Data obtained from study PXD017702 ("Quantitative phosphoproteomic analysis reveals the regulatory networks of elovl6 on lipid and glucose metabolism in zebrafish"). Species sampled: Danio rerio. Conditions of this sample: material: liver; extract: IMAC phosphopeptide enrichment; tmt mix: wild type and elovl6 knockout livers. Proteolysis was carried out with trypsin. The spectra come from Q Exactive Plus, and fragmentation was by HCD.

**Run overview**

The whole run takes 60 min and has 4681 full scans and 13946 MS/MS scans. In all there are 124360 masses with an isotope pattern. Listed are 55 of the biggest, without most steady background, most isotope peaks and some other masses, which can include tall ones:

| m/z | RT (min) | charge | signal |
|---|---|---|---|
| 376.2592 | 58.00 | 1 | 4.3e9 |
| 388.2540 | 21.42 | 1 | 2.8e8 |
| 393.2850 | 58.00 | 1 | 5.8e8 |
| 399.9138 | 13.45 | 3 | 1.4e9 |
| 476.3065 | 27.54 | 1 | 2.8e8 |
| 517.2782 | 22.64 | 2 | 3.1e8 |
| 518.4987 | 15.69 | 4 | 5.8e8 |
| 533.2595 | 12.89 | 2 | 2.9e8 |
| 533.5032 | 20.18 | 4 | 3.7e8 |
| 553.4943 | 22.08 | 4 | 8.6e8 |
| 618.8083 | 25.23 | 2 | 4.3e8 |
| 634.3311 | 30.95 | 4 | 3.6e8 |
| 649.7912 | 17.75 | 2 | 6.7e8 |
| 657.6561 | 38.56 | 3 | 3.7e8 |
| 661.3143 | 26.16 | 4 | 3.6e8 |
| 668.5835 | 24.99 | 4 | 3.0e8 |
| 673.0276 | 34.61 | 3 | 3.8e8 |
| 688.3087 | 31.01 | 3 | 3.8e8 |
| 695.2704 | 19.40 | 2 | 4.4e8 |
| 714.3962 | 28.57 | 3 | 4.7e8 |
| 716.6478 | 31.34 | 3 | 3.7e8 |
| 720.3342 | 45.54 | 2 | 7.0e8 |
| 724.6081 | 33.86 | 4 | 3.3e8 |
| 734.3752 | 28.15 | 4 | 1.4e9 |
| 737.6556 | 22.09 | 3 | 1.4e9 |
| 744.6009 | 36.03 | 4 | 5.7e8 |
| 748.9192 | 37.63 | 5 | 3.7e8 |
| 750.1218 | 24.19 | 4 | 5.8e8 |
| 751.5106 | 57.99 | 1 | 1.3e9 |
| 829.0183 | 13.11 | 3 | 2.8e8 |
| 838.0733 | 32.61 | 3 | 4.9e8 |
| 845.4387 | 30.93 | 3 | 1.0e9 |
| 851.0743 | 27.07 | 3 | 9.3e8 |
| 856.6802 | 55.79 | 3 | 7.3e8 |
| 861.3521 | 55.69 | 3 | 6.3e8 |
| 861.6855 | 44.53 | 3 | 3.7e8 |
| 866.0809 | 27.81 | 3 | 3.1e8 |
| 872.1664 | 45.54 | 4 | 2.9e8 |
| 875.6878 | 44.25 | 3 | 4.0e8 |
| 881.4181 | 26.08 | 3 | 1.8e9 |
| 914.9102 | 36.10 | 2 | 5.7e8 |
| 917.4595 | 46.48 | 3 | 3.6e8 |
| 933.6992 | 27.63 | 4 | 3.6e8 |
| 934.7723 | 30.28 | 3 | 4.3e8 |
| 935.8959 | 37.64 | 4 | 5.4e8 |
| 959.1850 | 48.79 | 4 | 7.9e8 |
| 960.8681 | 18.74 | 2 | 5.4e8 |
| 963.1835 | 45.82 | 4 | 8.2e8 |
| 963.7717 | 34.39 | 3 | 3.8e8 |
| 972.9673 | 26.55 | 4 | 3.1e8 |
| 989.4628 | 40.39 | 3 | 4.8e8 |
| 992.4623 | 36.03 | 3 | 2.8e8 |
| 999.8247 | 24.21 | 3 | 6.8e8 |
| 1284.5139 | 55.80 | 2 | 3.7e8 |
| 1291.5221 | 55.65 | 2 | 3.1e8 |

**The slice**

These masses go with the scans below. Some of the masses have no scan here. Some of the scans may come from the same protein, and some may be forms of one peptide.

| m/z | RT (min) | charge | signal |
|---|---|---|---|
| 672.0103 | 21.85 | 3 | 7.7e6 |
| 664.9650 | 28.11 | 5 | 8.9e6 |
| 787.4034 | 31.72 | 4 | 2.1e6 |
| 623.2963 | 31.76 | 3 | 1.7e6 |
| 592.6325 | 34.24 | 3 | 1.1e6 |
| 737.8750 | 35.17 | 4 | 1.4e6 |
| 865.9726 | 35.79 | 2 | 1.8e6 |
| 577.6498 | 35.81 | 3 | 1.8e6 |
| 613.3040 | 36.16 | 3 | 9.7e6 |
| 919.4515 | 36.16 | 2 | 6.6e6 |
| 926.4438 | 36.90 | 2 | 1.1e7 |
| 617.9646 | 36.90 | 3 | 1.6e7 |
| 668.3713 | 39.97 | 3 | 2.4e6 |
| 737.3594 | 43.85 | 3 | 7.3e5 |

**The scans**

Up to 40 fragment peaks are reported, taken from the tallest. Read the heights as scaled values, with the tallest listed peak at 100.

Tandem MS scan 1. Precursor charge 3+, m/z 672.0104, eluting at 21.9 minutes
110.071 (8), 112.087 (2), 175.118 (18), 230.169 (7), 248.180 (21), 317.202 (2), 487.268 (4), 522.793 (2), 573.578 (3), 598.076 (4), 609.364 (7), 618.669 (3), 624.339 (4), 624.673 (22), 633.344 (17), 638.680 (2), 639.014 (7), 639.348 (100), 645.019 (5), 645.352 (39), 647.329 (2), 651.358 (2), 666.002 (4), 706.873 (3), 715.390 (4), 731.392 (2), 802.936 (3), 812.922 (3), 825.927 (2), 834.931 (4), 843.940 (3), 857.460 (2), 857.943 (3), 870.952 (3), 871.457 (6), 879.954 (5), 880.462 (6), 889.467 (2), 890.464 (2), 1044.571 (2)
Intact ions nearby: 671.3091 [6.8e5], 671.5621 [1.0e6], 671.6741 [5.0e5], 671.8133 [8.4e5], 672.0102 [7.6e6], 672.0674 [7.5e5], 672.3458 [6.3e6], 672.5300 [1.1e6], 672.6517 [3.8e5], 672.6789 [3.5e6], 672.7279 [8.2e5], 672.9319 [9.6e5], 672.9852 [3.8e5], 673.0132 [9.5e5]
Peak annotations:
175.118  y1 +R
487.268  y4 +PSQ
857.460  y8
812.922  b14(2+)
666.002  precursor-18(3+)
112.087  imm R-17
230.169  whole tag
Top hit: [TMT6plex]-MRQGGGPM[Oxidation]PDGVVPSQR
Assignment confidence: 0.25
Lower-ranked matches: [TMT6plex]-M[Oxidation]RQGGGPMPDGVVPSQR (prob. 0.20)
Too few site-determining ions to place the modification firmly.
From: B-cell CLL/lymphoma 9 protein isoform X1 (bcl9, A0AC58IWA6), if the peptide is right

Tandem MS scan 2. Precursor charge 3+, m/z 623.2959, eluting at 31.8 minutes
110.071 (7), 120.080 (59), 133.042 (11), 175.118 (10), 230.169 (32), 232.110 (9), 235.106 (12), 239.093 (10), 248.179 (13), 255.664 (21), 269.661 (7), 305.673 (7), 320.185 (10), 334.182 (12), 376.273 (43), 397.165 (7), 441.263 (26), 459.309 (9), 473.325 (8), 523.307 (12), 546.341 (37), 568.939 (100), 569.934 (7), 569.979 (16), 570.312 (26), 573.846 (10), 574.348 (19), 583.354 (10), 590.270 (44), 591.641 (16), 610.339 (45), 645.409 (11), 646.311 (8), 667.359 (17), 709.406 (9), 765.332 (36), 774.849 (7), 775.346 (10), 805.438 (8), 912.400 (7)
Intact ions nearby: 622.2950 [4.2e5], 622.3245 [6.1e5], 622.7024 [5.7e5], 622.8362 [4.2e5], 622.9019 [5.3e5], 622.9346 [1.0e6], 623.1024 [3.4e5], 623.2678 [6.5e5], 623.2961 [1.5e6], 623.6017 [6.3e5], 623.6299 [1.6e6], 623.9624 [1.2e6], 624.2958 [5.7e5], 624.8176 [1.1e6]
Peak annotations:
376.273  y1 +K[TMT6plex]
523.307  y2 +M[Oxidation]
610.339  y3 +S
305.673  y3(2+)
709.406  y4 +V
765.332  b5
912.400  b6 +F
459.309  y2-64
546.341  y3-64
645.409  y4-64
805.438  y5-64
441.263  b3-98
667.359  b5-98
120.080  imm F
133.042  imm C(cam)
230.169  whole tag
Top hit: [TMT6plex]-AAS[Phospho]PEFSC[Carbamidomethyl]VSM[Oxidation]K[TMT6plex]
Assignment confidence: 0.99
Lower-ranked matches: none
From: Uncharacterized protein (LOC100334202, A0AC58J4J4)

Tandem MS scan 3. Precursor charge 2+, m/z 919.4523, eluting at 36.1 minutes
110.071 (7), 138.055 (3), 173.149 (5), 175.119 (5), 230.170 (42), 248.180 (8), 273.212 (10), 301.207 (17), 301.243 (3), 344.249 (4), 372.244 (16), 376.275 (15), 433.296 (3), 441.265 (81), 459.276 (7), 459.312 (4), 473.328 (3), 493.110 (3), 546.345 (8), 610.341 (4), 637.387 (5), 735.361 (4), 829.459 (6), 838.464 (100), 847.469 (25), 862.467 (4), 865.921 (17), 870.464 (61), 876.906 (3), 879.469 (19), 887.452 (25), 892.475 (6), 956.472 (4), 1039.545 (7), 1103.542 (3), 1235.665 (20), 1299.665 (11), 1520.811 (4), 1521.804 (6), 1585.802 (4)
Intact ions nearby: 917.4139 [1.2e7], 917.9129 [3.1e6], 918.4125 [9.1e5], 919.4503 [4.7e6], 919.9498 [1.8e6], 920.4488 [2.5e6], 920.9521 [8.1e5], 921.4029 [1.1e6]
Peak annotations:
376.275  y1 +K[TMT6plex]
610.341  y3 +SM[Oxidation]
956.472  y6 +SC[Carbamidomethyl]V
1103.542  y7 +F
1299.665  y9 +PV
301.207  b1 +[TMT6plex]-A
372.244  b2 +A
735.361  b5 +S[Phospho]PV
459.312  y2-64
546.345  y3-64
892.475  y6-64
1039.545  y7-64
1235.665  y9-64
441.265  b3-98
637.387  b5-98
273.212  a1
344.249  a2
870.464  precursor-98(2+)
887.452  precursor-64(2+)
230.170  whole tag
Top hit: [TMT6plex]-AAS[Phospho]PVFSC[Carbamidomethyl]VSM[Oxidation]K[TMT6plex]
Assignment confidence: 0.99
Lower-ranked matches: none
From: Uncharacterized protein (LOC100334202, A0AC58J4J4)

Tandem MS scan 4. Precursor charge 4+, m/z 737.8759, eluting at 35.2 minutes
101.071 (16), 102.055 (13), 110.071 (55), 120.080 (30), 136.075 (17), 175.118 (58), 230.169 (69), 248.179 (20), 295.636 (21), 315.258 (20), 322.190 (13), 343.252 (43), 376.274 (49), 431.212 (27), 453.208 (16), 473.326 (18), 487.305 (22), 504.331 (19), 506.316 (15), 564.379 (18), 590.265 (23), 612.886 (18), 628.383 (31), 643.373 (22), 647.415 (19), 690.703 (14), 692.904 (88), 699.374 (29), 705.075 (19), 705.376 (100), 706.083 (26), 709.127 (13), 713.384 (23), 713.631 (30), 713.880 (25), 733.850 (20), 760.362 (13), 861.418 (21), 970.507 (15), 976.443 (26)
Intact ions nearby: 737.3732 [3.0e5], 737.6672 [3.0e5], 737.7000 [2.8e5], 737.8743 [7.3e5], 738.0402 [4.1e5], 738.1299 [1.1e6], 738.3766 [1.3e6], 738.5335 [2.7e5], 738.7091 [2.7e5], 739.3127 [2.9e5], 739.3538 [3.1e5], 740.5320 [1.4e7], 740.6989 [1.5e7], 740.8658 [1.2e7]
Peak annotations:
175.118  y1 +R
453.208  y3 +YD
590.265  y4 +H
295.636  y4(2+)
760.362  y6 +GL
861.418  y7 +T
431.212  y7(2+)
976.443  y8 +D
343.252  b1 +[TMT6plex]-I
628.383  b7(2+)
692.904  b8(2+) +E
733.850  y13-98(2+)
315.258  a1
713.384  precursor-98(4+)
487.305  int. K[TMT6plex]E
101.071  imm Q
102.055  imm E
110.071  imm H
136.075  imm Y
230.169  whole tag
713.631  precursor-98(4+) M+1
713.880  precursor-98(4+) M+2
Top hit: [TMT6plex]-IPEETVK[TMT6plex]EPPQS[Phospho]VDTGLHYDR
Assignment confidence: 0.90
Lower-ranked matches: none
From: Nucleobindin-2a isoform X1 (nucb2a, A0AC58FXX9)

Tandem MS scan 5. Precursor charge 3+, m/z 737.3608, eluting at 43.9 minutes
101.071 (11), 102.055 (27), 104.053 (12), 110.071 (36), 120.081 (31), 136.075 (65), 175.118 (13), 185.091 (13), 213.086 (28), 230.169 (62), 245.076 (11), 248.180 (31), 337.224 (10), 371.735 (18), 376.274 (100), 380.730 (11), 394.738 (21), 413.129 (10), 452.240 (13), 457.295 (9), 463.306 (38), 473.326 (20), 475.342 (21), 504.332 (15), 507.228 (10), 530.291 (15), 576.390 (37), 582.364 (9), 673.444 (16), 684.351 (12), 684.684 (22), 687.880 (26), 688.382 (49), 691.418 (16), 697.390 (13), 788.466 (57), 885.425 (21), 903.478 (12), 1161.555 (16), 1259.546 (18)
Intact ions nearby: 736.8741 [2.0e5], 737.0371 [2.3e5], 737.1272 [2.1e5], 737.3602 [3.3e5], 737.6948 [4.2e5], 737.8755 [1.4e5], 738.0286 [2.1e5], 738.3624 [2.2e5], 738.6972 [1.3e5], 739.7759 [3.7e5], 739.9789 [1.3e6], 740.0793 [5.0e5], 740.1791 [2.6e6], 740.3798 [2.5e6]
Peak annotations:
376.274  y1 +K[TMT6plex]
463.306  y2 +S
576.390  y3 +L
691.418  y4 +D
788.466  y5 +P
394.738  y5(2+)
457.295  b2 +[TMT6plex]-LN
885.425  y13-98(2+)
903.478  b6-98
1161.555  b8-98
185.091  int. PD-28
213.086  int. PD
245.076  int. DE
102.055  imm E
136.075  imm Y
230.169  whole tag
Top hit: [TMT6plex]-LNYS[Phospho]VDEEYPDLSK[TMT6plex]
Assignment confidence: 0.99
Lower-ranked matches: none
From: creatine kinase (ckma, A2BHA3)

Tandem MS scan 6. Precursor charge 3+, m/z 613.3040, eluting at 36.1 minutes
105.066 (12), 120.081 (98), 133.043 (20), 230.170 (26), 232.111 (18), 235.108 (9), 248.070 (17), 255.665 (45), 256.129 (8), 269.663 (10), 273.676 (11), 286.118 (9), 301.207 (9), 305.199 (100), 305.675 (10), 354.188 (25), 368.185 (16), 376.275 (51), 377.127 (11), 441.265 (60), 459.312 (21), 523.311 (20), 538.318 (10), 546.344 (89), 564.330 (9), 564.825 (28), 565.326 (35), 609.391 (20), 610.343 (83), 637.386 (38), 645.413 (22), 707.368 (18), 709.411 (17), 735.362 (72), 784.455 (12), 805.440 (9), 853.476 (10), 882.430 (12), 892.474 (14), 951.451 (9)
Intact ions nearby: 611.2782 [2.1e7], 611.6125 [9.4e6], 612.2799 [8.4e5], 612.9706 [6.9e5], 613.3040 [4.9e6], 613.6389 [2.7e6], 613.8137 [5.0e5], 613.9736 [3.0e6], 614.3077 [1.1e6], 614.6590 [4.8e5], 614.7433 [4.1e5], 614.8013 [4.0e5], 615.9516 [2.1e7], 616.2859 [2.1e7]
Same neutral mass as scan 3, at another charge and at about the same time. The peaks in common include that scan's b1, b5, y1 and y3.
Peak annotations:
376.275  y1 +K[TMT6plex]
523.311  y2 +M[Oxidation]
610.343  y3 +S
305.675  y3(2+)
709.411  y4 +V
301.207  b1 +[TMT6plex]-A
735.362  b5
882.430  b6 +F
459.312  y2-64
546.344  y3-64
273.676  y3-64(2+)
645.413  y4-64
805.440  y5-64
892.474  y6-64
441.265  b3-98
538.318  b4-98
637.386  b5-98
784.455  b6-98
951.451  b7-18
707.368  a5
235.108  int. FS
248.070  int. SC[Carbamidomethyl]
120.081  imm F
133.043  imm C(cam)
230.170  whole tag
Top hit: [TMT6plex]-AAS[Phospho]PVFSC[Carbamidomethyl]VSM[Oxidation]K[TMT6plex]
Assignment confidence: 0.99
Lower-ranked matches: none
From: Uncharacterized protein (LOC100334202, A0AC58J4J4)

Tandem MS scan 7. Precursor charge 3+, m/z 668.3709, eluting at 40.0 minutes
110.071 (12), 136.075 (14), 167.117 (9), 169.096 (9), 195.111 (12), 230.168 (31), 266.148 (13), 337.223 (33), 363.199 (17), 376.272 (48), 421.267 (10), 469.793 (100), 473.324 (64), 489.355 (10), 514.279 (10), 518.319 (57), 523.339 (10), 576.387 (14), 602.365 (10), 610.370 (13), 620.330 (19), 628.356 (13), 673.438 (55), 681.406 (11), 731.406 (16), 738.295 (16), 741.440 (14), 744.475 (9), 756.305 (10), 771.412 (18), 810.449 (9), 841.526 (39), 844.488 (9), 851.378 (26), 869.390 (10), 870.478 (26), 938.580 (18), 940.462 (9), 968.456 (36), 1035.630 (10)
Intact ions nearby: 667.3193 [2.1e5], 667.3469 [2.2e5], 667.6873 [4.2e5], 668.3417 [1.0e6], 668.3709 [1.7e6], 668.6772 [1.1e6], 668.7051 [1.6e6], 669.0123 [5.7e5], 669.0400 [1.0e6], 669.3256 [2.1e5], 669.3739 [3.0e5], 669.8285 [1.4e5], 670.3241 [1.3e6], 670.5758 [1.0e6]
Peak annotations:
376.272  y1 +K[TMT6plex]
489.355  y2 +L
576.387  y3 +S
673.438  y4 +P
337.223  y4(2+)
744.475  y5 +A
841.526  y6 +P
421.267  y6(2+)
938.580  y7 +P
469.793  y7(2+)
1035.630  y8 +P
518.319  y8(2+)
756.305  b5
869.390  b6 +I
968.456  b7 +V
514.279  b3-98
738.295  b5-18
771.412  b6-98
851.378  b6-18
870.478  b7-98
940.462  a7
167.117  int. PP-28
169.096  int. PA
195.111  int. PP
266.148  int. PPA
363.199  int. PPPA
230.168  whole tag
Top hit: [TMT6plex]-TNS[Phospho]GSIVPPPAPSLK[TMT6plex]
Assignment confidence: 0.75
Lower-ranked matches: [TMT6plex]-T[Phospho]NSGSIVPPPAPSLK[TMT6plex] (prob. 0.20)
Too few site-determining ions to place the modification firmly.
From: BAR/IMD domain-containing adapter protein 2-like 1 (baiap2l1a, E7F8C7)

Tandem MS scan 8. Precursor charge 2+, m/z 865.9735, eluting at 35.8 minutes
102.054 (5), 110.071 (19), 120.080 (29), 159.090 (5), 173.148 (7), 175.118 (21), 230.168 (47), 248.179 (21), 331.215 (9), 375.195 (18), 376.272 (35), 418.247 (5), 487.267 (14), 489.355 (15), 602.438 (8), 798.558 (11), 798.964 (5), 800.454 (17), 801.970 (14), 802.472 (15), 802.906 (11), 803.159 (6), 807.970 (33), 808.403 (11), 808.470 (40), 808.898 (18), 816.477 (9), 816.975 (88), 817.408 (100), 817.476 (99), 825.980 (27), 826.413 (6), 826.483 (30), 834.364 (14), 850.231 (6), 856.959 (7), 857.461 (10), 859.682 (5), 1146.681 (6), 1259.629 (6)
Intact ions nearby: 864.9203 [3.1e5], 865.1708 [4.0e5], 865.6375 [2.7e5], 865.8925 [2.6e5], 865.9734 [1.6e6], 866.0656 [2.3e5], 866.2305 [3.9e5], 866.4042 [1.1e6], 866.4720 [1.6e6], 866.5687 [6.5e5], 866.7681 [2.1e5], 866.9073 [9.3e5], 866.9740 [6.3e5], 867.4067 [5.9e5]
Peak annotations:
376.272  y1 +K[TMT6plex]
489.355  y2 +L
602.438  y3 +L
798.558  y5 +PV
1146.681  y9
331.215  b1 +[TMT6plex]-T
418.247  b2 +S
487.267  b3-98
816.975  precursor-98(2+)
856.959  precursor-18(2+)
230.168  whole tag
817.476  precursor-98(2+) M+1
857.461  precursor-18(2+) M+1
Top hit: [TMT6plex]-TSS[Phospho]SSSSPVLLK[TMT6plex]
Assignment confidence: 0.90
Lower-ranked matches: none
From: BRCA2-interacting transcriptional repressor EMSY (emsy, Q7ZUV7)

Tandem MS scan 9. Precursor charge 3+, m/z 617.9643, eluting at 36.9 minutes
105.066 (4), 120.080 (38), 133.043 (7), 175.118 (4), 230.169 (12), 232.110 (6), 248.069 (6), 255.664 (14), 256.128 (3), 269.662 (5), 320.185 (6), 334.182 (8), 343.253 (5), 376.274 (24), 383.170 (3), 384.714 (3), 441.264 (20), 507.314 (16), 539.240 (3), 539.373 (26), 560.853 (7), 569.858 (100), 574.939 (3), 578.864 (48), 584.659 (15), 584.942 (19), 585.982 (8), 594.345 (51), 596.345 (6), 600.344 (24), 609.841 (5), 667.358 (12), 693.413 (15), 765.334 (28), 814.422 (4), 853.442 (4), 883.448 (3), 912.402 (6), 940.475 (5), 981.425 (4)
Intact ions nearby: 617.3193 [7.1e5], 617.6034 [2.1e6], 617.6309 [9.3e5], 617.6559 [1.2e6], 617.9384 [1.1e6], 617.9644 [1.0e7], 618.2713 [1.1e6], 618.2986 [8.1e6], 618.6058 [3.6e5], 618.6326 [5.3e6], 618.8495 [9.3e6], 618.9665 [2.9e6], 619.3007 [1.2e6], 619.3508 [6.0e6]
Against scan 2, this peptide measures about 15.99 Da lighter. Recurring here: that scan's b5, b6 and y1. Shifted by that mass: scan 2's y2 to 507.314, y3 to 594.345, y4 to 693.413.
Peak annotations:
376.274  y1 +K[TMT6plex]
507.314  y2 +M
594.345  y3 +S
693.413  y4 +V
853.442  y5 +C[Carbamidomethyl]
940.475  y6 +S
539.240  b3 +[TMT6plex]-AAS[Phospho]
765.334  b5 +PE
912.402  b6 +F
441.264  b3-98
667.358  b5-98
814.422  b6-98
981.425  b7-18
120.080  imm F
133.043  imm C(cam)
230.169  whole tag
Top hit: [TMT6plex]-AAS[Phospho]PEFSC[Carbamidomethyl]VSMK[TMT6plex]
Assignment confidence: 0.99
Lower-ranked matches: none
From: Uncharacterized protein (LOC100334202, A0AC58J4J4)

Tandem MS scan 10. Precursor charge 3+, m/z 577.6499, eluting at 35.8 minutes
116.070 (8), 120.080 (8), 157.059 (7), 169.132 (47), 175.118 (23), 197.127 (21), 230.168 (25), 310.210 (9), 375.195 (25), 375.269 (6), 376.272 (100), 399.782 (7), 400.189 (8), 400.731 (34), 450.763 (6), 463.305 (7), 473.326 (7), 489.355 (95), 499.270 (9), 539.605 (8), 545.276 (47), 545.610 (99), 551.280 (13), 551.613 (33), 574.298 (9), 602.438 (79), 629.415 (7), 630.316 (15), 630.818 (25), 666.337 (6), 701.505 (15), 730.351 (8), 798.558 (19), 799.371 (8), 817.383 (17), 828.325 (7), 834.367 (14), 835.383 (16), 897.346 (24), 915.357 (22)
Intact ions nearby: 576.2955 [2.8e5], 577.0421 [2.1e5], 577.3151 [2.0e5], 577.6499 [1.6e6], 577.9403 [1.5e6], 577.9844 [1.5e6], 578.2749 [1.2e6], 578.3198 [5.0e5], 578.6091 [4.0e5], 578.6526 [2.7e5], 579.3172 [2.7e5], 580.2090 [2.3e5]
Peak annotations:
376.272  y1 +K[TMT6plex]
489.355  y2 +L
602.438  y3 +L
701.505  y4 +V
798.558  y5 +P
399.782  y5(2+)
574.298  b4-98
828.325  b6-18
915.357  b7-18
310.210  int. PVL
230.168  whole tag
Top hit: [TMT6plex]-TS[Phospho]SSSSSPVLLK[TMT6plex]
Assignment confidence: 0.30
Lower-ranked matches: [TMT6plex]-TSS[Phospho]SSSSPVLLK[TMT6plex] (prob. 0.30); [TMT6plex]-TSSS[Phospho]SSSPVLLK[TMT6plex] (prob. 0.20); [TMT6plex]-T[Phospho]SSSSSSPVLLK[TMT6plex] (prob. 0.10)
Too few site-determining ions to place the modification firmly.
From: BRCA2-interacting transcriptional repressor EMSY (emsy, Q7ZUV7)

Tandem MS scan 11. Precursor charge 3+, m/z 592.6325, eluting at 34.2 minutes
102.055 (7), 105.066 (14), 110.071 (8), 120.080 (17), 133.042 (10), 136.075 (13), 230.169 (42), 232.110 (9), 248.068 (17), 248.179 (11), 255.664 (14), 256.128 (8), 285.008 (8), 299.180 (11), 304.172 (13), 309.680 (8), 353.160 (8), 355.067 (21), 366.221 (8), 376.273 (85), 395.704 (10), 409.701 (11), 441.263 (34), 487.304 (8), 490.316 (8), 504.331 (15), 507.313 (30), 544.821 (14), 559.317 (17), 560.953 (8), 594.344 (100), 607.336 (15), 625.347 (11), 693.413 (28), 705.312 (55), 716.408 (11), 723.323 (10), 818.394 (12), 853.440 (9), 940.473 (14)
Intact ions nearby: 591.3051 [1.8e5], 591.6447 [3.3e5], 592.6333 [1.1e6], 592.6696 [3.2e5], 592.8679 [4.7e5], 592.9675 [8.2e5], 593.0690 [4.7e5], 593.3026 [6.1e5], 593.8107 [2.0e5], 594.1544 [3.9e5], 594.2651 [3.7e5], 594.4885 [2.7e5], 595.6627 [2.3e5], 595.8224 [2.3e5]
Peak annotations:
376.273  y1 +K[TMT6plex]
507.313  y2 +M
594.344  y3 +S
693.413  y4 +V
853.440  y5 +C[Carbamidomethyl]
940.473  y6 +S
723.323  b5
441.263  b3-98
625.347  b5-98
705.312  b5-18
818.394  b6-18
248.068  int. SC[Carbamidomethyl]
133.042  imm C(cam)
230.169  whole tag
Top hit: [TMT6plex]-AAS[Phospho]PSISC[Carbamidomethyl]VSMK[TMT6plex]
Assignment confidence: 0.99
Lower-ranked matches: none
From: a variant or close relative of Uncharacterized protein (LOC100334202, A0AC58J4J4)

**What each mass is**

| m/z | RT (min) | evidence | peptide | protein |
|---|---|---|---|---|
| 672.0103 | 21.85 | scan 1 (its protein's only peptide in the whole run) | [TMT6plex]-MRQGGGPM[Oxidation]PDGVVPSQR (only a guess) | bcl9, if the peptide is right (rests on one peptide) |
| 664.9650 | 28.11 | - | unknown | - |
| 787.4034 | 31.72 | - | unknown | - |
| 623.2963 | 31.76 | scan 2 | [TMT6plex]-AAS[Phospho]PEFSC[Carbamidomethyl]VSM[Oxidation]K[TMT6plex] | Uncharacterized protein (A0AC58J4J4) |
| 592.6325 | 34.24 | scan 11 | [TMT6plex]-AAS[Phospho]PSISC[Carbamidomethyl]VSMK[TMT6plex] | a variant or close relative of Uncharacterized protein (A0AC58J4J4) |
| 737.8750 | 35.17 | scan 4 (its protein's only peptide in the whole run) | [TMT6plex]-IPEETVK[TMT6plex]EPPQS[Phospho]VDTGLHYDR | nucb2a (rests on one peptide) |
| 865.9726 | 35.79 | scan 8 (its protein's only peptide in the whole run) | [TMT6plex]-TSS[Phospho]SSSSPVLLK[TMT6plex] | emsy (rests on one peptide) |
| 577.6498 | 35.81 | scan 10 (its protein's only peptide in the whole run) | [TMT6plex]-TS[Phospho]SSSSSPVLLK[TMT6plex] (site uncertain) | emsy (rests on one peptide) |
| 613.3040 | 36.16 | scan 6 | [TMT6plex]-AAS[Phospho]PVFSC[Carbamidomethyl]VSM[Oxidation]K[TMT6plex] | Uncharacterized protein (A0AC58J4J4) |
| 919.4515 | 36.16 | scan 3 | [TMT6plex]-AAS[Phospho]PVFSC[Carbamidomethyl]VSM[Oxidation]K[TMT6plex] | Uncharacterized protein (A0AC58J4J4) |
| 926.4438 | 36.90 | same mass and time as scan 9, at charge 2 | [TMT6plex]-AAS[Phospho]PEFSC[Carbamidomethyl]VSMK[TMT6plex] | Uncharacterized protein (A0AC58J4J4) |
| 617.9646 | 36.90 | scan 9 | [TMT6plex]-AAS[Phospho]PEFSC[Carbamidomethyl]VSMK[TMT6plex] | Uncharacterized protein (A0AC58J4J4) |
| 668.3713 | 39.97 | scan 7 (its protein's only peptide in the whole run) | [TMT6plex]-TNS[Phospho]GSIVPPPAPSLK[TMT6plex] (site uncertain) | baiap2l1a (rests on one peptide) |
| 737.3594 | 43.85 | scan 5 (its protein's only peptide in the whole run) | [TMT6plex]-LNYS[Phospho]VDEEYPDLSK[TMT6plex] | ckma (rests on one peptide) |

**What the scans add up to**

- Scans 2, 3, 6, 9 and 11: 3 peptides of Uncharacterized protein (LOC100334202, A0AC58J4J4) or of its close relatives.